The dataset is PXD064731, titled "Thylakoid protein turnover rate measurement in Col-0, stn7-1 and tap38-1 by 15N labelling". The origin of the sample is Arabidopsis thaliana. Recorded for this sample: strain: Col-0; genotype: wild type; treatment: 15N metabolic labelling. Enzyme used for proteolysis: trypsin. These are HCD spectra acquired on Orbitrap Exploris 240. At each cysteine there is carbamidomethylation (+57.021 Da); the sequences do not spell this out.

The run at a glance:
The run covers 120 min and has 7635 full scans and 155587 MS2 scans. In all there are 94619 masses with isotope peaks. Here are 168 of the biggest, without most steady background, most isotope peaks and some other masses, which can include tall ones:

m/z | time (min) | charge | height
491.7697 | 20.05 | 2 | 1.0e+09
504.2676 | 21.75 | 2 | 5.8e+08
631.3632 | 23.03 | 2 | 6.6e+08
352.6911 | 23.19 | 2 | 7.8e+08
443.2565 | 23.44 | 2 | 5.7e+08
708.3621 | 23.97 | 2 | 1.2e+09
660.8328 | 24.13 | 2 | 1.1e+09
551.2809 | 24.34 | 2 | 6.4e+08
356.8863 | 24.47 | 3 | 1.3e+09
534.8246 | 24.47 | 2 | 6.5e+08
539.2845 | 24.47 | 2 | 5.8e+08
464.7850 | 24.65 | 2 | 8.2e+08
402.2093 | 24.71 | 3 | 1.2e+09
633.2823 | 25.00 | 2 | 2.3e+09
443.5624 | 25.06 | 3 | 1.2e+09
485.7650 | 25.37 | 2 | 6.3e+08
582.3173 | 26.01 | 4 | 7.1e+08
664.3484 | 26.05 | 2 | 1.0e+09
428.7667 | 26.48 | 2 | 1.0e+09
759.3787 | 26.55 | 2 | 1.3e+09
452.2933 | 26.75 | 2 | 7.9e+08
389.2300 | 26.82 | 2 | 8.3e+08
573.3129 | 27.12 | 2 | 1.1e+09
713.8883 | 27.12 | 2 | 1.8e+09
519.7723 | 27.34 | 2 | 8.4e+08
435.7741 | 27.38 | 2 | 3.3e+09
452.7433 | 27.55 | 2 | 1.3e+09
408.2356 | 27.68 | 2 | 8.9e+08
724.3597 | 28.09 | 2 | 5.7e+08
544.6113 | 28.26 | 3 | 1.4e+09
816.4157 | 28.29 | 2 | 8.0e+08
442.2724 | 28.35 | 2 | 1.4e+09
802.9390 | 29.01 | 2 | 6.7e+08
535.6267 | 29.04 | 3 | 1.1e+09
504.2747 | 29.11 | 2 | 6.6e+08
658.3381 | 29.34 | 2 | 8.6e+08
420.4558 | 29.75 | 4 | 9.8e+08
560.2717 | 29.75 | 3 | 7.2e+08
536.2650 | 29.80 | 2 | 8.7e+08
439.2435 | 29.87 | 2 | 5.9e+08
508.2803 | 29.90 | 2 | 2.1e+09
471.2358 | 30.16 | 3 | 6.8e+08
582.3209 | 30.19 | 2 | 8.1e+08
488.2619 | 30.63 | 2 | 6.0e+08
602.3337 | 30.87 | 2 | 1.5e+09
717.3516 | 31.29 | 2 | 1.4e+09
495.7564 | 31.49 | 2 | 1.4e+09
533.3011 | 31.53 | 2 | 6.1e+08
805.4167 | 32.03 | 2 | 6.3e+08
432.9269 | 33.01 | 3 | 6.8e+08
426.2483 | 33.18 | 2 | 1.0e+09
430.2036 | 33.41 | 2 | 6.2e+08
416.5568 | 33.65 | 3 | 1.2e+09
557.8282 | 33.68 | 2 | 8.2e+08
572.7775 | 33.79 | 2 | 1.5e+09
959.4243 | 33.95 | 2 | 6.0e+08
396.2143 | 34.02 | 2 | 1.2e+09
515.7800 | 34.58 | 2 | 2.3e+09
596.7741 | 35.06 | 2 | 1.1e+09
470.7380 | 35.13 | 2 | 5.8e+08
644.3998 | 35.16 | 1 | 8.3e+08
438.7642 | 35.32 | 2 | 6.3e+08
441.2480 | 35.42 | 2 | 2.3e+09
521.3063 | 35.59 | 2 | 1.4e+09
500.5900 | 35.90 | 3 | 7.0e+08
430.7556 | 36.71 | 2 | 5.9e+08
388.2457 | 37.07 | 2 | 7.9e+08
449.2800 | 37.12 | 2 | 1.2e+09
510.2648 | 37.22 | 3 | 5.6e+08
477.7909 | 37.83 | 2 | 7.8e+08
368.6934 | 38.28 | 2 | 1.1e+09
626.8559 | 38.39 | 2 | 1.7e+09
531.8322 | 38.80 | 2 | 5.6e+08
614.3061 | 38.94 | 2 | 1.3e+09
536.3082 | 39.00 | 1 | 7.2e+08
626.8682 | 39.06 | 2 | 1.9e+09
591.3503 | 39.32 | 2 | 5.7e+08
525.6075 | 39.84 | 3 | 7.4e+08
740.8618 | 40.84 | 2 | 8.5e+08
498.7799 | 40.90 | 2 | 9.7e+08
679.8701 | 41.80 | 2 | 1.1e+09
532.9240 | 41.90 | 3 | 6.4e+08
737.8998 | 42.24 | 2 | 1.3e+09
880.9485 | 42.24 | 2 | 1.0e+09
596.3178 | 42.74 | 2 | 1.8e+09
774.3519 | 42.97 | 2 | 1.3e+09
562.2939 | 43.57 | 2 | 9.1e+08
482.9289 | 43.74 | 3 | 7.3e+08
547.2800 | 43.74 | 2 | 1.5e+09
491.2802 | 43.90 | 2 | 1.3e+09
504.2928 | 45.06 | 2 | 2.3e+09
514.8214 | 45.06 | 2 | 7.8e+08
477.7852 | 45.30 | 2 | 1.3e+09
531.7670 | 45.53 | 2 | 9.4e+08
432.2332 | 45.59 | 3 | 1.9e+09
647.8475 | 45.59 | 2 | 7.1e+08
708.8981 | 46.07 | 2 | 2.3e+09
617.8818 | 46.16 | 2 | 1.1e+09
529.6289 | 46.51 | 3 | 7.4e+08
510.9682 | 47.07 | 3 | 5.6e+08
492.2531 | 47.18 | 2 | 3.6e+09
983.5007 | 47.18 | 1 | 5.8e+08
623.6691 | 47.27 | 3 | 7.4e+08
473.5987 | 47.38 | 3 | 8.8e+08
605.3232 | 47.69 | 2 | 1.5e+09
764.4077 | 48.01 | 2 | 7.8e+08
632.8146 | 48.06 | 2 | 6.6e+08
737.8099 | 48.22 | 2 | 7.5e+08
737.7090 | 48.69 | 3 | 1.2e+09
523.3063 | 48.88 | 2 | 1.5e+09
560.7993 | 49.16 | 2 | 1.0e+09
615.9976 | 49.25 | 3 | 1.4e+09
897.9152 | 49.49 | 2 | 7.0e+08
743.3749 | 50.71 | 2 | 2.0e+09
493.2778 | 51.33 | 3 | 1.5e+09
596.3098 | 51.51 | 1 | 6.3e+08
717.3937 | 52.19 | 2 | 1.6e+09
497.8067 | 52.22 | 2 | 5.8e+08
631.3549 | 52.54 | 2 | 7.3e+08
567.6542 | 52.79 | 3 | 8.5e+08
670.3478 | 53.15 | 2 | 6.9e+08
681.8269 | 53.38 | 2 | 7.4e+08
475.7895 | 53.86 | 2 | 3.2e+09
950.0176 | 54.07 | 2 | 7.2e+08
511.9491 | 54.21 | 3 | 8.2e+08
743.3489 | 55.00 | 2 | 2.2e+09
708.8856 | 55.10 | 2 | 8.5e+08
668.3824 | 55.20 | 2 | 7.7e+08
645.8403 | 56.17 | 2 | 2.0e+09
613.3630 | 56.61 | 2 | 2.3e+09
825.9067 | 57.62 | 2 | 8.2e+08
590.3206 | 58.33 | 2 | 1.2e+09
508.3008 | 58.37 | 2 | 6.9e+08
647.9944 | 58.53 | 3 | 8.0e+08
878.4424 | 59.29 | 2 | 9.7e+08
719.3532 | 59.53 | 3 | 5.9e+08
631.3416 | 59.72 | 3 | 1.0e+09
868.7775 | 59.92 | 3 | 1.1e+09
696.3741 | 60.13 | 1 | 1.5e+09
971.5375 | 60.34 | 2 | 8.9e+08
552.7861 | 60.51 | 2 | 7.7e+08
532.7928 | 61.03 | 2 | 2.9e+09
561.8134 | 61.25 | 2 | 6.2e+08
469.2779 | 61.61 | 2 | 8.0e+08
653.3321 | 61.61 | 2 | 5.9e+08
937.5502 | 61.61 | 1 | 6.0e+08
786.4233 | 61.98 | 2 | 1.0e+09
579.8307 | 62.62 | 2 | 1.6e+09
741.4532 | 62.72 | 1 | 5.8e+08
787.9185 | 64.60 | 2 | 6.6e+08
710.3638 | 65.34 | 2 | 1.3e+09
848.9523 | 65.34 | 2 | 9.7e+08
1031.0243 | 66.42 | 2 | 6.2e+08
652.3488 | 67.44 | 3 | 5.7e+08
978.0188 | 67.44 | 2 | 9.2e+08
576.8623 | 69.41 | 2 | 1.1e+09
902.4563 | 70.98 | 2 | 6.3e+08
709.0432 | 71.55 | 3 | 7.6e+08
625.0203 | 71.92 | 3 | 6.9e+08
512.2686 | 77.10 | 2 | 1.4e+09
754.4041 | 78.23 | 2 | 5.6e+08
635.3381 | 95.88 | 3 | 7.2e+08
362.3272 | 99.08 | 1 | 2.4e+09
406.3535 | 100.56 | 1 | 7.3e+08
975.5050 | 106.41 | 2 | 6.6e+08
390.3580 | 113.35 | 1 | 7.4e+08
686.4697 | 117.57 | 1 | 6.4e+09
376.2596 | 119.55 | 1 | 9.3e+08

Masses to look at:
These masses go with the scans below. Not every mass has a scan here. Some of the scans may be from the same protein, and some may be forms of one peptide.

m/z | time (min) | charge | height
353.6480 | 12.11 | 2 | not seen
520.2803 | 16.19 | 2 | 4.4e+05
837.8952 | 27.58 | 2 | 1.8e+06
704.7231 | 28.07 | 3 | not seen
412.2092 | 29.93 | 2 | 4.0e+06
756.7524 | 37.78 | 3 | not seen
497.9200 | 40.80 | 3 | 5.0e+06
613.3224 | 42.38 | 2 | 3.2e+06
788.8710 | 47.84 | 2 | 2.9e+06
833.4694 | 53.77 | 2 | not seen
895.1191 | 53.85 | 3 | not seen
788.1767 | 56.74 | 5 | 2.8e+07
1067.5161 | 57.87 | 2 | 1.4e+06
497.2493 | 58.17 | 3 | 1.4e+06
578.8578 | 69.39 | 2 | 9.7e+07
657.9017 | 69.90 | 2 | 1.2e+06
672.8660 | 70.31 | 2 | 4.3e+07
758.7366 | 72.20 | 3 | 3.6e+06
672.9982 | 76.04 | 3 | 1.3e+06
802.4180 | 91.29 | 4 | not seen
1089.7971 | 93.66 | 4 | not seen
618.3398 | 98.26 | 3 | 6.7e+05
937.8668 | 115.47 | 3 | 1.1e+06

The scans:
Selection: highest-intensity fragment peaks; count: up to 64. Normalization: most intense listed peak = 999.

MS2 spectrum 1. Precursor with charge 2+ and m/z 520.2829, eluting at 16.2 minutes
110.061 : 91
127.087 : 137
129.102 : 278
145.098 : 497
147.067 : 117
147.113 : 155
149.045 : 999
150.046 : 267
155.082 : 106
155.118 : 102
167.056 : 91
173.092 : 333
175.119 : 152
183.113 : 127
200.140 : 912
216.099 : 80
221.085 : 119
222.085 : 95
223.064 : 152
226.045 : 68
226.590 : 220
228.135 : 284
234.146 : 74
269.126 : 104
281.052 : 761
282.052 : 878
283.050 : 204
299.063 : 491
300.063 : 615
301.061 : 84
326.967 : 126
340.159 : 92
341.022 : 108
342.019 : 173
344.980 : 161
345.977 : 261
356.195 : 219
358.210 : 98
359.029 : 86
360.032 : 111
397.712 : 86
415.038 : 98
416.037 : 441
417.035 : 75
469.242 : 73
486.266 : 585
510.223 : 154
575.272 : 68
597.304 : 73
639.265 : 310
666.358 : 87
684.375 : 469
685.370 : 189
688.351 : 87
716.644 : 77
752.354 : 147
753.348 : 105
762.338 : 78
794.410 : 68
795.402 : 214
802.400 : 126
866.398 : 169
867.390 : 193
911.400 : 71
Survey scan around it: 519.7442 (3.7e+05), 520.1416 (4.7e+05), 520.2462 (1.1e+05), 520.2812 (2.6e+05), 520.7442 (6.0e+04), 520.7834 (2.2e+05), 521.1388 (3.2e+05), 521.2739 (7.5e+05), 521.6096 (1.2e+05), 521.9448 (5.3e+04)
Hits:
1. NLQPTPNQK - 98%
What each peak is:
147.113 y(1)
486.266 y(4)
684.375 y(6)
228.135 b(2)
356.195 b(3)
129.102 y(1)-H2O
469.242 y(4)-NH3
666.358 y(6)-H2O
794.410 y(7)-H2O
795.402 y(7)-NH3
397.712 y(7)-H2O++
200.140 a(2)
Probable co-eluting peptide: ATNLEM[+15.9949]ESK/2 at m/z 519.74, with b(2) 173.092, y(2) 234.146, y(4) 510.223, y(5) 639.265, y(6) 752.354, y(7) 866.398

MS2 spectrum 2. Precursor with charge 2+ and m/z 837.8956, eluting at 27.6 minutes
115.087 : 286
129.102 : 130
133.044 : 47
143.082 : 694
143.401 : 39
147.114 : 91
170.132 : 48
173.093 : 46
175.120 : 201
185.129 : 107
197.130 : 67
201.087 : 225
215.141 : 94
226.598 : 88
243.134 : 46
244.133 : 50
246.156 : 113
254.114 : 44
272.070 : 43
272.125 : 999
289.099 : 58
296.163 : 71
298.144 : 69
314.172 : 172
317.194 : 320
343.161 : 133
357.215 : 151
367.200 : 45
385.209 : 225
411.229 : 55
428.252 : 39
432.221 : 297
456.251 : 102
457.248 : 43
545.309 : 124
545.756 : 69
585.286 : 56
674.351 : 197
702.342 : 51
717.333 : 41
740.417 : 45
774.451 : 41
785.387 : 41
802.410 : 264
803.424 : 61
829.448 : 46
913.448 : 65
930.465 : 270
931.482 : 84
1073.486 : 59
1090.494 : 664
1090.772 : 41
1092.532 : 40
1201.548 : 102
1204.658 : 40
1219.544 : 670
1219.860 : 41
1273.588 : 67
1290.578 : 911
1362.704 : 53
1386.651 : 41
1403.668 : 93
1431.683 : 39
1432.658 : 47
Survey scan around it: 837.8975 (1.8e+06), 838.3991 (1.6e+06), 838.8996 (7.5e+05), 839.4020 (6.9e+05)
Hits:
1. AAEIAECQQEIDAAR - 99%
What each peak is:
175.120 y(1)
246.156 y(2)
317.194 y(3)
432.221 y(4)
545.309 y(5)
674.351 y(6)
802.410 y(7)
930.465 y(8)
1090.494 y(9)
545.756 y(9)++
1219.544 y(10)
1290.578 y(11)
1403.668 y(12)
702.342 y(12)++
143.082 b(2)
272.125 b(3)
385.209 b(4)
456.251 b(5)
585.286 b(6)
785.387 y(7)-NH3
913.448 y(8)-NH3
1073.486 y(9)-NH3
1201.548 y(10)-H2O
1386.651 y(12)-NH3
254.114 b(3)-H2O
367.200 b(4)-H2O
115.087 a(2)
244.133 a(3)
357.215 a(4)
428.252 a(5)
173.093 int(AE-CO)
185.129 int(IA)
201.087 int(AE)
215.141 int(EI-CO)
243.134 int(EI)
289.099 int(CQ)
296.163 int(AEI-H2O)
314.172 int(AEI)
133.044 imm(C(cam))

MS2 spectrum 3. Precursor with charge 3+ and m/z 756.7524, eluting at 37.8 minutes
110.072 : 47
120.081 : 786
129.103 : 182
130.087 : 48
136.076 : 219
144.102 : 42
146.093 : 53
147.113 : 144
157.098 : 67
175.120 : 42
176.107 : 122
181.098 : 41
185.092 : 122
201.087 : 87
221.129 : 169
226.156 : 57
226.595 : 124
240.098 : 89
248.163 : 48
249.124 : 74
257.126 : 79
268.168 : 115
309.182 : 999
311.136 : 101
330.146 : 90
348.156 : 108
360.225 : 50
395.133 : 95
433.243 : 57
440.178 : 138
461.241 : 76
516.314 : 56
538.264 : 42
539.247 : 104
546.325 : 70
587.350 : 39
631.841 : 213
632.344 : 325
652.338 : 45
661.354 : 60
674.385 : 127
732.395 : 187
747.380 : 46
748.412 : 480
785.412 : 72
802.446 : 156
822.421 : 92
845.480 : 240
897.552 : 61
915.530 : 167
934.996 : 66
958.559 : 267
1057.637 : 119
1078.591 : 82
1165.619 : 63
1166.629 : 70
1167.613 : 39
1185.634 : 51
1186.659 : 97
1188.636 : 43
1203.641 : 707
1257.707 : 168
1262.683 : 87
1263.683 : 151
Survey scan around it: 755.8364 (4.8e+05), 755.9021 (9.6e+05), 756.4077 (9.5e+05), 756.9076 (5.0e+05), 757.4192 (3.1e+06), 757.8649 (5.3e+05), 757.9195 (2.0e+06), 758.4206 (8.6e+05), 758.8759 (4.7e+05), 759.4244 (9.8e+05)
Hits:
1. QQAANATKIQQGAIVEVGDKAK - 60%
What each peak is:
147.113 y(1)
309.182 y(6)++
845.480 y(8)
958.559 y(9)
257.126 b(2)
129.103 y(1)-H2O
130.087 y(1)-NH3
240.098 b(2)-NH3
311.136 b(3)-NH3
Probable co-eluting peptide: FTPSYIQSAGVNVK/2 at m/z 755.90, with b(2) 249.124, y(3) 360.225, y(5) 516.314, y(6) 587.350, y(7) 674.385, y(8) 802.446, y(9) 915.530, y(10) 1078.591, y(11) 1165.619, y(12) 1262.683

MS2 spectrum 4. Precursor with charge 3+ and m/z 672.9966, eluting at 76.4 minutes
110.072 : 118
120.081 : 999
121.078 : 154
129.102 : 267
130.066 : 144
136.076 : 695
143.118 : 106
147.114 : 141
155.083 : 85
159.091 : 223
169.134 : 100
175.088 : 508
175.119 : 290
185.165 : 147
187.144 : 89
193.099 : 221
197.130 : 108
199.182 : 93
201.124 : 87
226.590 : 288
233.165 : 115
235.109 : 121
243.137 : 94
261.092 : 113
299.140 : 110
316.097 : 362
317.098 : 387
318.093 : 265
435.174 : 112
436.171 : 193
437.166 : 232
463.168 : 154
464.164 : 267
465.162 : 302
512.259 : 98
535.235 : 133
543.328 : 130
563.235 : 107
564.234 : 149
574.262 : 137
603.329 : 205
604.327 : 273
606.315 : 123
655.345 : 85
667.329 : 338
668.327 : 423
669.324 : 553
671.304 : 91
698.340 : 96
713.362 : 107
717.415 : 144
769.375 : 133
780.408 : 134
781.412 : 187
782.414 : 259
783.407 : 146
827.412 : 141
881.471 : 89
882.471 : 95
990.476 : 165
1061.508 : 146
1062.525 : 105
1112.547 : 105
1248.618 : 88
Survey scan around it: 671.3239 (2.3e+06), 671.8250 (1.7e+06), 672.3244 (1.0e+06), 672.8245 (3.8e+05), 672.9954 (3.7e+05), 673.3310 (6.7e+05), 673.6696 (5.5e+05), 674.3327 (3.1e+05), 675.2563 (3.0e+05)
Hits:
1. MEVDVPVSVAYNFYLDR - 99%
What each peak is:
175.119 y(1)
713.362 y(5)
827.412 y(6)
990.476 y(7)
1061.508 y(8)
261.092 b(2)
574.262 b(5)
671.304 b(6)
667.329 prec-NH3+++
120.081 imm(F)
136.076 imm(Y)

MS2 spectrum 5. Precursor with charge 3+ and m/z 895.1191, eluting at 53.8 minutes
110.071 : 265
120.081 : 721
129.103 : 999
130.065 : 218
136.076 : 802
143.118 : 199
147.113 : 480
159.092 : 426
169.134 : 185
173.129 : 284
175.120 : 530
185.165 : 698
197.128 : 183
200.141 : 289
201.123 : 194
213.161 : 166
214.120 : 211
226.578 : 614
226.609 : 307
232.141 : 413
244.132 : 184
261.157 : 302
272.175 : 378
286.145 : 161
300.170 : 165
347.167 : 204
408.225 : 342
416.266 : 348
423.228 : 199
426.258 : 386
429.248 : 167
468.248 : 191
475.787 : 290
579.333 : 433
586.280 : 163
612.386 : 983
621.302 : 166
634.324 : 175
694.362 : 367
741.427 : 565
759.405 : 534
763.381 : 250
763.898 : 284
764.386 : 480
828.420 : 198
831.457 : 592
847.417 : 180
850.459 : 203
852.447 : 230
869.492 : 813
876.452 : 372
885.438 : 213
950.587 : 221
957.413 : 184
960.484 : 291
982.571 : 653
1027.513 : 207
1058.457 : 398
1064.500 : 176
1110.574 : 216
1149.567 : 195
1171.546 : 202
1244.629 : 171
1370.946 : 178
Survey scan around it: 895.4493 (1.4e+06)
Hits:
1. AAEKGENGEGDISLDDVIQEPVLQR via the M+1 peak - 90%
What each peak is:
175.120 y(1)
416.266 y(3)
612.386 y(5)
741.427 y(6)
869.492 y(7)
982.571 y(8)
586.280 b(6)
1058.457 b(11)
1171.546 b(12)
852.447 y(7)-NH3
244.132 a(3)
468.248 int(IQEP)

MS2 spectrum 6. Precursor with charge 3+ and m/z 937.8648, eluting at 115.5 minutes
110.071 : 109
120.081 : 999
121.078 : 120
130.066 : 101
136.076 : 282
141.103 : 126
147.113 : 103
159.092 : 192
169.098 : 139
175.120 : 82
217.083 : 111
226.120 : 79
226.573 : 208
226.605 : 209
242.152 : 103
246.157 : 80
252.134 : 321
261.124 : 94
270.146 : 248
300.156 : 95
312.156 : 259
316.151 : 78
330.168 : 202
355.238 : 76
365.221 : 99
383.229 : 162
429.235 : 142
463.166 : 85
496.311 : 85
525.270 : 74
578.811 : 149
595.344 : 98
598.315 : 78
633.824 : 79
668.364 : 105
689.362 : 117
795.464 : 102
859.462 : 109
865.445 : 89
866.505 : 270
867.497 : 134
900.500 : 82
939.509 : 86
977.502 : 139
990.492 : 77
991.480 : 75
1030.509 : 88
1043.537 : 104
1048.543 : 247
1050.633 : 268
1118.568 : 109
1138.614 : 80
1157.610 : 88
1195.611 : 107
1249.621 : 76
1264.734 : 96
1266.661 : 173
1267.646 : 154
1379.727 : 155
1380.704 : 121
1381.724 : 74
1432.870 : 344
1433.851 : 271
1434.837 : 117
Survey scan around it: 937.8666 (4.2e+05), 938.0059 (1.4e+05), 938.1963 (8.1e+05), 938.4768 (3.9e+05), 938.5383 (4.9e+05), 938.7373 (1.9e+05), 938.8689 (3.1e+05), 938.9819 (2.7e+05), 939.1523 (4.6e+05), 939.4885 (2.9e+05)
Hits:
1. AGPSTSSYLLAFAIPATLIAATVFTSIK - 90%
What each peak is:
147.113 y(1)
595.344 y(5)
795.464 y(7)
866.505 y(8)
1050.633 y(10)
1264.734 y(12)
1432.870 y(14)
226.120 b(3)
977.502 b(10)
1048.543 b(11)
1195.611 b(12)
1266.661 b(13)
1379.727 b(14)
1030.509 b(11)-H2O
252.134 int(PAT-H2O)
270.146 int(PAT)
383.229 int(IPAT)
120.081 imm(F)
136.076 imm(Y)

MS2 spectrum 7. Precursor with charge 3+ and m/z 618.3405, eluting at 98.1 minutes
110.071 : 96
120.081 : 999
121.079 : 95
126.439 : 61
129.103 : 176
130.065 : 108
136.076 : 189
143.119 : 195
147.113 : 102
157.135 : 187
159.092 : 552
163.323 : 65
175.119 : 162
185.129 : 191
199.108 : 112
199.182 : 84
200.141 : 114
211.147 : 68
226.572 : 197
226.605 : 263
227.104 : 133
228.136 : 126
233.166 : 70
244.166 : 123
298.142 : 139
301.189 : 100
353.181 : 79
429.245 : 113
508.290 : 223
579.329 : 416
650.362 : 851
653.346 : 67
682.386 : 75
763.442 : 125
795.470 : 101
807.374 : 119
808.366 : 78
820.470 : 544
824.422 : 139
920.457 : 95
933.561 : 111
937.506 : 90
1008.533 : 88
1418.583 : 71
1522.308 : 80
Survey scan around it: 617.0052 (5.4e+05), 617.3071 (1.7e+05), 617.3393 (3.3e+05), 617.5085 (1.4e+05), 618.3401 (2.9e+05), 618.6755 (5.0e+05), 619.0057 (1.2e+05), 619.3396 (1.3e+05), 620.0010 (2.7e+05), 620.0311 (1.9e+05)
Hits:
1. IAWYGSELLGIAASVFR - 99%
What each peak is:
175.119 y(1)
508.290 y(4)
579.329 y(5)
650.362 y(6)
763.442 y(7)
820.470 y(8)
933.561 y(9)
185.129 b(2)
807.374 b(7)
920.457 b(8)
157.135 a(2)
120.081 imm(F)
136.076 imm(Y)
159.092 imm(W)

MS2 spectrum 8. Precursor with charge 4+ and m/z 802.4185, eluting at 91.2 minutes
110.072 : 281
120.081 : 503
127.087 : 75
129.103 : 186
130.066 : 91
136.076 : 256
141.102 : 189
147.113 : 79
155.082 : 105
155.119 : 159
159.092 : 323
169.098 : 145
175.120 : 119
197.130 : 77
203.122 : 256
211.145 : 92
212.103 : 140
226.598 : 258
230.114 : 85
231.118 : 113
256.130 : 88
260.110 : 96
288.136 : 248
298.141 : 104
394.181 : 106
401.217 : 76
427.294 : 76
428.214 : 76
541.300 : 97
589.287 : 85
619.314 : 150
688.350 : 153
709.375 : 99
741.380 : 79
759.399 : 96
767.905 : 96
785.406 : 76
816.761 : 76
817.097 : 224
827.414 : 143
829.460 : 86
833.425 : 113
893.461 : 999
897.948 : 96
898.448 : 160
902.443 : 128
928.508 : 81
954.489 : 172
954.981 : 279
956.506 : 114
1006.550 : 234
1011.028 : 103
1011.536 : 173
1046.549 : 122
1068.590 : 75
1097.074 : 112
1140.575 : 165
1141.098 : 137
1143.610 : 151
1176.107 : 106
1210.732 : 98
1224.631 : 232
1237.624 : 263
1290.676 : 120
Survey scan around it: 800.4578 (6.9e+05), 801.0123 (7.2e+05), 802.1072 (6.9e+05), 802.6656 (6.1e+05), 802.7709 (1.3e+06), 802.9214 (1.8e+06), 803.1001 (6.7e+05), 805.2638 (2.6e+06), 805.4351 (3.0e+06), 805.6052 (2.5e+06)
Hits:
1. VMQTWLPASTALLEMMIFHLPSPHTAQR - 99%
What each peak is:
175.120 y(1)
709.375 y(6)
893.461 y(8)
1006.550 y(9)
1143.610 y(10)
1290.676 y(11)
767.905 y(13)++
833.425 y(14)++
897.948 y(15)++
954.489 y(16)++
1011.028 y(17)++
1046.549 y(18)++
1097.074 y(19)++
1176.107 y(21)++
1224.631 y(22)++
816.761 y(22)+++
231.118 b(2)
741.380 b(6)-H2O
203.122 a(2)
141.102 int(PA-CO)
169.098 int(PA)
211.145 int(LP)
212.103 int(QT-H2O)
230.114 int(QT)
256.130 int(PAS)
288.136 int(TW)
401.217 int(TWL)
428.214 int(PASTA)
541.300 int(PASTAL)
110.072 imm(H)
120.081 imm(F)
159.092 imm(W)
898.448 y(15)++ 13C
1011.536 y(17)++ 13C

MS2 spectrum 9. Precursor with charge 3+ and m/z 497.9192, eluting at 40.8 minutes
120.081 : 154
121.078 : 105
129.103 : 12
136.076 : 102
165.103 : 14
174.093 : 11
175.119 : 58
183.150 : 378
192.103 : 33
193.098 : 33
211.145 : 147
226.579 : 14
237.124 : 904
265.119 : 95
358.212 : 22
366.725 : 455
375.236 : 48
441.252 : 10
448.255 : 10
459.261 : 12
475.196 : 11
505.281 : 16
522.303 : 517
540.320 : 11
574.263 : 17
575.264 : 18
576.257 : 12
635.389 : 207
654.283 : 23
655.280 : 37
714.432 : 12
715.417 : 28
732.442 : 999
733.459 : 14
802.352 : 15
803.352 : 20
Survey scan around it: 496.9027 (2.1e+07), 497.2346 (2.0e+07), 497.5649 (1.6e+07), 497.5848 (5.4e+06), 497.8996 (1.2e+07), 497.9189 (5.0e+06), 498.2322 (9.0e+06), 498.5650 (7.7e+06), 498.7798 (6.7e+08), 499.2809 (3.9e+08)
Hits:
1. FEVPVDCSGRAVR - 30%
What each peak is:
175.119 y(1)
574.263 b(10)++
120.081 imm(F)

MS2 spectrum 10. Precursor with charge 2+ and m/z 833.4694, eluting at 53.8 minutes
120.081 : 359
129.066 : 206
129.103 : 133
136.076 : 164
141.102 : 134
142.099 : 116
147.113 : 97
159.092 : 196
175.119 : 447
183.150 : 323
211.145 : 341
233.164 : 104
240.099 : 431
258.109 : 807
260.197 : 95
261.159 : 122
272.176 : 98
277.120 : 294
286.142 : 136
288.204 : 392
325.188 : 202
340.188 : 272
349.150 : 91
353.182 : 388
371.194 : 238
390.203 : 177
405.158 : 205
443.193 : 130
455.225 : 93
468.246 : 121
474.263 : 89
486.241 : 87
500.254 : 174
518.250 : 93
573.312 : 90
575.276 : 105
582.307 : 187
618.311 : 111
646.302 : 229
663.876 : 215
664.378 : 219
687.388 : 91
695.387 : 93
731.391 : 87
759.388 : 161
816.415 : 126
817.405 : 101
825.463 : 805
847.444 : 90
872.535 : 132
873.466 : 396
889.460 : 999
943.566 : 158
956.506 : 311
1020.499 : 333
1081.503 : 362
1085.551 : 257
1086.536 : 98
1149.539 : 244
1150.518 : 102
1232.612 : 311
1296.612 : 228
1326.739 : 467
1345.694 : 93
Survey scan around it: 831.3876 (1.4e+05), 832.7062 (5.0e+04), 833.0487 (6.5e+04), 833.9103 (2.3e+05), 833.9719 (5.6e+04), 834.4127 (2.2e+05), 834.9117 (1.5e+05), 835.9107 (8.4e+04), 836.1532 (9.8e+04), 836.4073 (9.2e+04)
Hits:
1. PLEPGTQASVLVADIR - 85%
What each peak is:
175.119 y(1)
288.204 y(2)
943.566 y(9)
1326.739 y(13)
663.876 y(13)++
211.145 b(2)
340.188 b(3)
183.150 a(2)
664.378 y(13)++ 13C

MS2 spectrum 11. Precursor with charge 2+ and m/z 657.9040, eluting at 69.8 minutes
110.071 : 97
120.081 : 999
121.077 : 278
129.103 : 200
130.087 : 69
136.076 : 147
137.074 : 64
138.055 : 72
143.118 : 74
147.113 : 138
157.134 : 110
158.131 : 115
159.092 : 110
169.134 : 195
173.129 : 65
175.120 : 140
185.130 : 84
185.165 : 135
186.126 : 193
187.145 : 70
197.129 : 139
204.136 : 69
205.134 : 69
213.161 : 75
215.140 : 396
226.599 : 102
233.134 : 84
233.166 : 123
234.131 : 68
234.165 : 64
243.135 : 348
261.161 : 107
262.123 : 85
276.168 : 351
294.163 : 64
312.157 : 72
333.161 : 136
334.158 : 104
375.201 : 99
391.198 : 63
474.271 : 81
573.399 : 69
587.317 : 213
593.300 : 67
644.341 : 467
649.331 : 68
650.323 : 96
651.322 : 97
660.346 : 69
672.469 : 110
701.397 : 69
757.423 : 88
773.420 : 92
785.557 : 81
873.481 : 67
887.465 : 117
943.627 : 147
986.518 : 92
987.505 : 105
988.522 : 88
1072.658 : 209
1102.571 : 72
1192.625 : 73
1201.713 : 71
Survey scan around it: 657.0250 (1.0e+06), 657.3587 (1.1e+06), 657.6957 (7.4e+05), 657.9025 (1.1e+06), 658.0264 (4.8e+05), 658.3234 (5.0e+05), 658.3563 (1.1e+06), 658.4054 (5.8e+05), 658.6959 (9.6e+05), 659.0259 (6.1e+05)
Hits:
1. IEESAIVLSLLK - 99%
What each peak is:
147.113 y(1)
573.399 y(5)
672.469 y(6)
785.557 y(7)
943.627 y(9)
1072.658 y(10)
1201.713 y(11)
243.135 b(2)
129.103 y(1)-H2O
130.087 y(1)-NH3
215.140 a(2)

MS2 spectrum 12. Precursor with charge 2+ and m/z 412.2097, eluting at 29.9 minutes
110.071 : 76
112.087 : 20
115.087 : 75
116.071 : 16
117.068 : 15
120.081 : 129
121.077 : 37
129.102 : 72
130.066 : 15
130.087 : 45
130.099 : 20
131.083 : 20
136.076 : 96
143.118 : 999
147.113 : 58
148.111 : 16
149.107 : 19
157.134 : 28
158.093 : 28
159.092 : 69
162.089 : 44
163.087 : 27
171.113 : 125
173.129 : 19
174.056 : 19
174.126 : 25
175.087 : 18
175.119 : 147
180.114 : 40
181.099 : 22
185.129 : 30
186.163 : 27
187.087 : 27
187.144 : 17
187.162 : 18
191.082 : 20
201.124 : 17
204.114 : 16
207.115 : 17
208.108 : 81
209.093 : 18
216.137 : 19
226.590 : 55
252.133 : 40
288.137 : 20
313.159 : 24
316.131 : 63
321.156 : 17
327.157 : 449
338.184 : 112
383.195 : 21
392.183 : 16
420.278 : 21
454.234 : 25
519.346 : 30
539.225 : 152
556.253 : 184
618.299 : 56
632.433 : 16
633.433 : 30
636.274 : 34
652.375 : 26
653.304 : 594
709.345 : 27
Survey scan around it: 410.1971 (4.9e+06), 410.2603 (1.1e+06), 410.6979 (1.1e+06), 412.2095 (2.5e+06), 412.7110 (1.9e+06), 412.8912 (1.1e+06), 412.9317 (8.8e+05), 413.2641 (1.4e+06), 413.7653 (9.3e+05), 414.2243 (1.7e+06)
Hits: no peptide assigned

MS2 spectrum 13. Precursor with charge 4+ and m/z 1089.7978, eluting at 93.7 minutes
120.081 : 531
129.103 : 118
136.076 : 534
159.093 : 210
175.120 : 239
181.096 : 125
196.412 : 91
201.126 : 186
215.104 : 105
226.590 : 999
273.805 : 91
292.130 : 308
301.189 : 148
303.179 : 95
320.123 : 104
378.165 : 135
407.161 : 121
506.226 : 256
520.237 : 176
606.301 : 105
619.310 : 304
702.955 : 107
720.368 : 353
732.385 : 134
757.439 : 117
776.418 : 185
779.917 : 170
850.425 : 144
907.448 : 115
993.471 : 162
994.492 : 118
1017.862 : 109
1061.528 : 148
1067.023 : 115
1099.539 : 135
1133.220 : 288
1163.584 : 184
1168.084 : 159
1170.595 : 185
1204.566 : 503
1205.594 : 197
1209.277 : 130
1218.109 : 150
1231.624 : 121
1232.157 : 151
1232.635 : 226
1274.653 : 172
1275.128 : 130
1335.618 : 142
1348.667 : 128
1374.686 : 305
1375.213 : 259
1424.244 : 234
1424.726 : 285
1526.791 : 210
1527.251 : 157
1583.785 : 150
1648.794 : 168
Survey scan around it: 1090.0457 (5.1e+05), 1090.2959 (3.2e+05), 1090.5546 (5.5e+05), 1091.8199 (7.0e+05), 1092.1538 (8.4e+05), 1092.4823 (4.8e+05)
Hits:
1. VDYQLIDITEDGFVSLLTDSGGTKDDLKLPTDDGLTAQMR - 90%
What each peak is:
175.120 y(1)
606.301 y(5)
776.418 y(7)
1204.566 y(11)
779.917 y(14)++
1218.109 y(23)++
1274.653 y(24)++
1374.686 y(26)++
1424.244 y(27)++
1017.862 y(29)+++
1583.785 y(30)++
1170.595 y(33)+++
215.104 b(2)
378.165 b(3)
506.226 b(4)
619.310 b(5)
732.385 b(6)
320.123 int(DGF)
520.237 int(DYQL)
120.081 imm(F)
136.076 imm(Y)

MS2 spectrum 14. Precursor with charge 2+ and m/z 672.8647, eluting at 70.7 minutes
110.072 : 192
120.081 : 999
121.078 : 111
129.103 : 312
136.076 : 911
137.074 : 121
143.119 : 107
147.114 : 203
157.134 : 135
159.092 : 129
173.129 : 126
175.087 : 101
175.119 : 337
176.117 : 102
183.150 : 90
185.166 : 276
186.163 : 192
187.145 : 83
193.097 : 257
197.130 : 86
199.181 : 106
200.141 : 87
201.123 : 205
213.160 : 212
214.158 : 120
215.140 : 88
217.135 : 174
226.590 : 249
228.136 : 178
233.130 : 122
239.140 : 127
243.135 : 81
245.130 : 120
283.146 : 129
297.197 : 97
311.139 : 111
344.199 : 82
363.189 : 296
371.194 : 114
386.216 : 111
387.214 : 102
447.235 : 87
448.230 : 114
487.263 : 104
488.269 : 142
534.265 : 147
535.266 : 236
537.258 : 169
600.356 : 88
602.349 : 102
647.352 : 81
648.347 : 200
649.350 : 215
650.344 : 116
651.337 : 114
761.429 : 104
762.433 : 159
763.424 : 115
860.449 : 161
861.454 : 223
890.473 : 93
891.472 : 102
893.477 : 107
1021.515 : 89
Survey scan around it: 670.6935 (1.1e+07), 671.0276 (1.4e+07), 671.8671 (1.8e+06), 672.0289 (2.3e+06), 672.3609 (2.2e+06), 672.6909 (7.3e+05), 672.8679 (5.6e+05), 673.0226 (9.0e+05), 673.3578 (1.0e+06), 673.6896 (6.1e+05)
Hits: no peptide assigned

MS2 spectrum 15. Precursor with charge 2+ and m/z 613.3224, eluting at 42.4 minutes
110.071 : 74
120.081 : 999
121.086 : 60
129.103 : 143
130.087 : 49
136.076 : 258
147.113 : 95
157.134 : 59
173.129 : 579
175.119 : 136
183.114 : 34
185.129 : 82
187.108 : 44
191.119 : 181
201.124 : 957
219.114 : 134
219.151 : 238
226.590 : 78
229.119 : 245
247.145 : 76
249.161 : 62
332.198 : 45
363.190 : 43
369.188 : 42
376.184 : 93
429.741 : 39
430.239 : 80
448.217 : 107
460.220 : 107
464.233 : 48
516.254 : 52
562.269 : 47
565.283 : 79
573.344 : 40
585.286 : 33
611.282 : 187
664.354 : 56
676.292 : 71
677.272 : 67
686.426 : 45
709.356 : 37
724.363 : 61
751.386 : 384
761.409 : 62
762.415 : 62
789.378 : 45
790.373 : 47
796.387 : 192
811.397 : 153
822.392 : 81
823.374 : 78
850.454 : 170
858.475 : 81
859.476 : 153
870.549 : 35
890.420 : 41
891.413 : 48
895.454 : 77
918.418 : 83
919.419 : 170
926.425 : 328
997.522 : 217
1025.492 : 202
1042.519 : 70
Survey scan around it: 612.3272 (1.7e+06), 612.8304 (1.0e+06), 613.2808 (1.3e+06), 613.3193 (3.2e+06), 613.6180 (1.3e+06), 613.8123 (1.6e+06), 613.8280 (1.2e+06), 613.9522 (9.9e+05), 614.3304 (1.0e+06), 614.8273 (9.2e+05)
Hits:
1. DIFVSVTTSEK - 99%
What each peak is:
147.113 y(1)
363.190 y(3)
464.233 y(4)
565.283 y(5)
664.354 y(6)
751.386 y(7)
850.454 y(8)
997.522 y(9)
229.119 b(2)
376.184 b(3)
762.415 b(7)
129.103 y(1)-H2O
130.087 y(1)-NH3
201.124 a(2)
187.108 int(VS)
219.151 int(FV-CO)
247.145 int(FV)
120.081 imm(F)
121.086 imm(F) 13C
Probable co-eluting peptide: SLVDSLYGTDR/2 at m/z 613.31, with y(1) 175.119, y(4) 448.217, y(5) 611.282, y(6) 724.363, y(7) 811.397, y(8) 926.425, y(9) 1025.492

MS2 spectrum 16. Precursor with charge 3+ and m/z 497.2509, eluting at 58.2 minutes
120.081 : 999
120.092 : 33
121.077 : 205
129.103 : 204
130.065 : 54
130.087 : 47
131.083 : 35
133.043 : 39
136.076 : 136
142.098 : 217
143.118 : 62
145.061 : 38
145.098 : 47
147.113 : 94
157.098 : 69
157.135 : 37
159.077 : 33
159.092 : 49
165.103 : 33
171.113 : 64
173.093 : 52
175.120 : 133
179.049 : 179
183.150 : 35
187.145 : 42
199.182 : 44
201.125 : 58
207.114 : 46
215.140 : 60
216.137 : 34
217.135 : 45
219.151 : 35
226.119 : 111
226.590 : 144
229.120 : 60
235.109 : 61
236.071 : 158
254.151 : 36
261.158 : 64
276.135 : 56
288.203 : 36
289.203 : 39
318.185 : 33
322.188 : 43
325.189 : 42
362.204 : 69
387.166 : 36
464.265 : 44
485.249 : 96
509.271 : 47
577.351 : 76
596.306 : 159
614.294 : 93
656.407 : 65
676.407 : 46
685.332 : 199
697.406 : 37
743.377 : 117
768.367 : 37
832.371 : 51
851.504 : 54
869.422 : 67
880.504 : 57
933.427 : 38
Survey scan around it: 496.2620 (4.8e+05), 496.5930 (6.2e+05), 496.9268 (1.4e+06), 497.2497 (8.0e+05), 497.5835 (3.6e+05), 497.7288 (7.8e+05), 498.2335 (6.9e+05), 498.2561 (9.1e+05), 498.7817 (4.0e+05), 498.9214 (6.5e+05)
Hits:
1. GSVEFQVFSFTNK - 99%
What each peak is:
147.113 y(1)
261.158 y(2)
131.083 y(2)++
362.204 y(3)
509.271 y(4)
596.306 y(5)
743.377 y(6)
145.061 b(2)
129.103 y(1)-H2O
130.087 y(1)-NH3
173.093 y(3)-NH3++
226.119 b(3)-H2O
216.137 a(3)
120.081 imm(F)

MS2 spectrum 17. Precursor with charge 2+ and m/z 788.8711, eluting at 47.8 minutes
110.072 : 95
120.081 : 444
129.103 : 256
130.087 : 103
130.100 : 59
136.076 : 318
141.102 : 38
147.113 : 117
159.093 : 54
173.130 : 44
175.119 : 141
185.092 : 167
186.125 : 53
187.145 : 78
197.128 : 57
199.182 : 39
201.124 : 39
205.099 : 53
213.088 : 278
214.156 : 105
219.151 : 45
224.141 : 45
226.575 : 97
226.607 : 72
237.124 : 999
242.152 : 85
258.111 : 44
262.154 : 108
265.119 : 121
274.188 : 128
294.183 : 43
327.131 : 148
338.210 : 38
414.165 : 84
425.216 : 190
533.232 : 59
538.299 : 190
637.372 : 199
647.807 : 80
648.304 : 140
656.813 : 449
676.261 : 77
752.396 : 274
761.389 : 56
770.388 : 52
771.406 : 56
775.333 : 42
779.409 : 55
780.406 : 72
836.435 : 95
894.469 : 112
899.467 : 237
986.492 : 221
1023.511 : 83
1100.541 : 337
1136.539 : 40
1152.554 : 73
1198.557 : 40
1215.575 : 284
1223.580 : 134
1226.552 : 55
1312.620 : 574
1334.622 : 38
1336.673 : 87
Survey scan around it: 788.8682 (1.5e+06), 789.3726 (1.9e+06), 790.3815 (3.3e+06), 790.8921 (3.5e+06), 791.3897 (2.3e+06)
Hits:
1. TYPDNSFDVIYSR - 99%
What each peak is:
175.119 y(1)
262.154 y(2)
425.216 y(3)
538.299 y(4)
637.372 y(5)
752.396 y(6)
899.467 y(7)
986.492 y(8)
1100.541 y(9)
1215.575 y(10)
1312.620 y(11)
656.813 y(11)++
265.119 b(2)
647.807 y(11)-H2O++
648.304 y(11)-NH3++
237.124 a(2)
185.092 int(PD-CO)
213.088 int(PD)
327.131 int(PDN)
414.165 int(PDNS)
676.261 int(PDNSFD)
120.081 imm(F)
136.076 imm(Y)
Probable co-eluting peptide: QLIAEEGYSVVDVR/2 at m/z 789.42, with b(2) 242.152, y(2) 274.188, y(8) 894.469, y(9) 1023.511, y(10) 1152.554, y(12) 1336.673

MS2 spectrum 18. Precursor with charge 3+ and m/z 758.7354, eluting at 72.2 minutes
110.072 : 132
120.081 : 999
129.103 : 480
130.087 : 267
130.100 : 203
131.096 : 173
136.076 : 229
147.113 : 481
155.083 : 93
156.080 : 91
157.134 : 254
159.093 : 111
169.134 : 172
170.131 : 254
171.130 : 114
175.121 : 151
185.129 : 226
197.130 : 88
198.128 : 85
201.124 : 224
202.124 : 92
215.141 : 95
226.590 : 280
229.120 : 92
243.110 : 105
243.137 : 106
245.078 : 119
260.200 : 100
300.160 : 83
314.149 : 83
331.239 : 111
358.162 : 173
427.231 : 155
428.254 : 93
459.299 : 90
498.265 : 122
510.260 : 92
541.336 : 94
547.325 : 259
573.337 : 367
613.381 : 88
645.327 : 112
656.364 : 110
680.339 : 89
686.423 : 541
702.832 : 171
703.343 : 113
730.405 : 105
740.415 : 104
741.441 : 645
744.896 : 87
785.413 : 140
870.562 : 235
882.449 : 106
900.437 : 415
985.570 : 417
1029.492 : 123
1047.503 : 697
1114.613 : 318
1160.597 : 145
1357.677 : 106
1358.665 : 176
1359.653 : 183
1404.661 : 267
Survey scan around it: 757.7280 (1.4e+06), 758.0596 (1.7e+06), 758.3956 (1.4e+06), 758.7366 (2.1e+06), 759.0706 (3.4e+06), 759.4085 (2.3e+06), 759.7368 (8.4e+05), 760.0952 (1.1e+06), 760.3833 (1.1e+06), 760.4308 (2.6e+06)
Hits:
1. IADKLDEDFLEDIALNQAIK - 99%
What each peak is:
147.113 y(1)
260.200 y(2)
331.239 y(3)
459.299 y(4)
573.337 y(5)
686.423 y(6)
870.562 y(8)
985.570 y(9)
1114.613 y(10)
185.129 b(2)
300.160 b(3)
428.254 b(4)
541.336 b(5)
656.364 b(6)
785.413 b(7)
900.437 b(8)
1047.503 b(9)
1160.597 b(10)
645.327 b(11)++
1404.661 b(12)
702.832 b(12)++
129.103 y(1)-H2O
130.087 y(1)-NH3
1029.492 b(9)-H2O
157.134 a(2)
201.124 int(LD-CO)
215.141 int(LE-CO)
229.120 int(LD)
243.110 int(NQ)
243.137 int(LE)
245.078 int(DE)
314.149 int(NQA)
358.162 int(LDE)
427.231 int(ALNQ)
120.081 imm(F)

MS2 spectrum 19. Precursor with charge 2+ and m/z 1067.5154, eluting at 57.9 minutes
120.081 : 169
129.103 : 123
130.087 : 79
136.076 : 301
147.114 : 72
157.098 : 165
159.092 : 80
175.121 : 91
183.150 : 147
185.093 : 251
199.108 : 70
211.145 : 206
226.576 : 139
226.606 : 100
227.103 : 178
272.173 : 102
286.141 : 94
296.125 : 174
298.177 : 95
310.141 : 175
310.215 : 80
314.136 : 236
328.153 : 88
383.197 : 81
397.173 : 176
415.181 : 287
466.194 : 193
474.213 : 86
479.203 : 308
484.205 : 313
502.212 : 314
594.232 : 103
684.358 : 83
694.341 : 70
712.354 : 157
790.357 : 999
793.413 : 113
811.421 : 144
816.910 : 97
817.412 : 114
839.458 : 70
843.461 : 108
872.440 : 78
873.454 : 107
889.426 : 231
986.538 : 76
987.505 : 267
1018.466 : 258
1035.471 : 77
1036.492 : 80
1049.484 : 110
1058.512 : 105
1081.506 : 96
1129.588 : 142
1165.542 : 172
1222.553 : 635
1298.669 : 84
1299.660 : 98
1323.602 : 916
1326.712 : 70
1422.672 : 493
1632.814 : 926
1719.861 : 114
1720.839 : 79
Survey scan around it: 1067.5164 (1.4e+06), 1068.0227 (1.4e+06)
Hits:
1. SPETSPIVTGFEVPVDCSGR - 99%
What each peak is:
175.121 y(1)
479.203 y(4)
594.232 y(5)
790.357 y(7)
889.426 y(8)
1018.466 y(9)
1165.542 y(10)
1222.553 y(11)
1323.602 y(12)
1422.672 y(13)
1632.814 y(15)
816.910 y(15)++
1719.861 y(16)
185.093 b(2)
314.136 b(3)
415.181 b(4)
502.212 b(5)
712.354 b(7)
811.421 b(8)
296.125 b(3)-H2O
397.173 b(4)-H2O
484.205 b(5)-H2O
694.341 b(7)-H2O
793.413 b(8)-H2O
157.098 a(2)
286.141 a(3)
684.358 a(7)
1058.512 prec-H2O++
183.150 int(PI-CO)
199.108 int(PE-CO)
211.145 int(PI)
227.103 int(PE)
298.177 int(SPI)
310.141 int(PET-H2O)
310.215 int(PIV)
328.153 int(PET)
120.081 imm(F)
817.412 y(15)++ 13C

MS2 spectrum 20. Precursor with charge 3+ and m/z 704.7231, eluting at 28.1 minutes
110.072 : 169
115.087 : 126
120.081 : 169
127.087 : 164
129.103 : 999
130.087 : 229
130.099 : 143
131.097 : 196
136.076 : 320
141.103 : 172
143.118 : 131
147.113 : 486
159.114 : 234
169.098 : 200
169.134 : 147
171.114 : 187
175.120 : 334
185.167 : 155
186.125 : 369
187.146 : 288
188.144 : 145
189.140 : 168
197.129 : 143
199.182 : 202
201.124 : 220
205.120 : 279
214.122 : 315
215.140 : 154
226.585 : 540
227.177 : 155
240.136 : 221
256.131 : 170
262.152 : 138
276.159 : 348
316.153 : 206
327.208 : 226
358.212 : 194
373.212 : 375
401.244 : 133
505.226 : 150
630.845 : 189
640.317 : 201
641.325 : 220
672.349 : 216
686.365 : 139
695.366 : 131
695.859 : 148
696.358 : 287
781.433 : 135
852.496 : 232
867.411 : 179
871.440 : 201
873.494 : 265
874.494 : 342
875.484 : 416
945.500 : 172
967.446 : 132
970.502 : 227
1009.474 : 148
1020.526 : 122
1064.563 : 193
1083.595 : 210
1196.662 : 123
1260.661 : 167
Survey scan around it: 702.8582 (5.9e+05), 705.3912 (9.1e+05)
Hits:
1. KEEILPAAPVTTETKVEEK - 90%
What each peak is:
147.113 y(1)
276.159 y(2)
1064.563 y(9)
1260.661 y(11)
630.845 y(11)++
781.433 b(7)
852.496 b(8)
129.103 y(1)-H2O
130.087 y(1)-NH3
358.212 y(6)-H2O++
945.500 y(8)-H2O
240.136 b(2)-H2O
Probable co-eluting peptide: NVLLVNSSADHLK/2 at m/z 705.39, with b(2) 214.122, b(3) 327.208, y(8) 871.440, y(9) 970.502, y(10) 1083.595

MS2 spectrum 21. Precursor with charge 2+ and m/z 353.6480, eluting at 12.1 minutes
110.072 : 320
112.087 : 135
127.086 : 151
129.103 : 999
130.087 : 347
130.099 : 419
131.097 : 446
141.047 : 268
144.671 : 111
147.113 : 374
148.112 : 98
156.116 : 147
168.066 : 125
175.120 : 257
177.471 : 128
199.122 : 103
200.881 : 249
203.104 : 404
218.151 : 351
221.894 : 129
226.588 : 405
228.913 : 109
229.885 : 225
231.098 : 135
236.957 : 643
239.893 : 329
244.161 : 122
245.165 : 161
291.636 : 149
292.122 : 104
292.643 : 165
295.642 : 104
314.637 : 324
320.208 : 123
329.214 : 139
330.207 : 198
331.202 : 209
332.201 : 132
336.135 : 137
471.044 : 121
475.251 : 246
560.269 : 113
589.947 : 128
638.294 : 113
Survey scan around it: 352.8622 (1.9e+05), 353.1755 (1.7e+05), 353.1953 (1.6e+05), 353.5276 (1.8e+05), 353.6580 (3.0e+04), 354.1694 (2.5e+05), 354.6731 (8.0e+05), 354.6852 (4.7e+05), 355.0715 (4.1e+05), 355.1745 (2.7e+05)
Hits: none found

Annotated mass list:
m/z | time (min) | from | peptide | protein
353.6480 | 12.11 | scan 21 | unassigned | -
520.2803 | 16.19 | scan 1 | NLQPTPNQK | Polyketide cyclase/dehydrase and lipid transport superfamily protein (Q94K52)
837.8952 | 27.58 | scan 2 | AAEIAECQQEIDAAR | Uncharacterized protein At4g24090 (Q84W50)
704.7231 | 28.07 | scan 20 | KEEILPAAPVTTETKVEEK | PATL2
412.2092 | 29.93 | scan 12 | unassigned | -
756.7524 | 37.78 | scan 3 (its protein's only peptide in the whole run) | QQAANATKIQQGAIVEVGDKAK (uncertain) | Uncharacterized protein (A0A5S9YH40), if the peptide is right (rests on one peptide)
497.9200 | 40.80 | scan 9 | FEVPVDCSGRAVR (only a guess) | Uncharacterized protein At2g46100 (O82358), if the peptide is right
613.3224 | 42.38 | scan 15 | DIFVSVTTSEK | PATL2
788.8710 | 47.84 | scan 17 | TYPDNSFDVIYSR | NMT2
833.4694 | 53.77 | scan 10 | PLEPGTQASVLVADIR | LOS1
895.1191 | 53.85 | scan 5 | AAEKGENGEGDISLDDVIQEPVLQR via the M+1 peak | HCF153 (A0A178UXQ3)
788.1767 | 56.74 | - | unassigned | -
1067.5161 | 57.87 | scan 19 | SPETSPIVTGFEVPVDCSGR | Uncharacterized protein At2g46100 (O82358)
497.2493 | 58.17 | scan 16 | GSVEFQVFSFTNK | rps15
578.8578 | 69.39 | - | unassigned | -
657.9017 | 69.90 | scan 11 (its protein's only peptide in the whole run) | IEESAIVLSLLK | CCR4-NOT transcription complex subunit 11 (A0A654G253) (rests on one peptide)
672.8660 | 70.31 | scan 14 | unassigned | -
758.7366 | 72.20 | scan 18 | IADKLDEDFLEDIALNQAIK | HCF153 (A0A178UXQ3)
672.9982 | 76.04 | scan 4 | MEVDVPVSVAYNFYLDR | Polyketide cyclase/dehydrase and lipid transport superfamily protein (Q94K52)
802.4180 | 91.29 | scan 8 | VMQTWLPASTALLEMMIFHLPSPHTAQR | LOS1
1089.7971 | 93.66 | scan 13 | VDYQLIDITEDGFVSLLTDSGGTKDDLKLPTDDGLTAQMR | ELF5A-2
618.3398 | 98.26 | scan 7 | IAWYGSELLGIAASVFR | Uncharacterized protein At2g46100 (O82358)
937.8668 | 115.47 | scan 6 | AGPSTSSYLLAFAIPATLIAATVFTSIK | HCF153 (A0A178UXQ3)

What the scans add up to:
- Scans 1 and 4: 2 peptides of Polyketide cyclase/dehydrase and lipid transport superfamily protein (At1g02475, Q94K52). These scans cover residues 83-99 and 143-151 of its 219 residues.
- Scans 5, 6 and 18: 3 peptides of HCF153 (At4g31560, A0A178UXQ3). These scans cover residues 56-128 of its 137 residues.
- Scans 7 and 19: 2 peptides of Uncharacterized protein At2g46100 (O82358). These scans cover residues 63-99 of its 286 residues. Scan 9 may belong here too.
- Scans 8 and 10: 2 peptides of Elongation factor 2 (LOS1, Q9ASR1). These scans cover residues 321-348 and 809-824 of its 843 residues.
- Scans 15 and 20: 2 peptides of Patellin-2 (PATL2, Q56ZI2). These scans cover residues 211-229 and 290-300 of its 683 residues.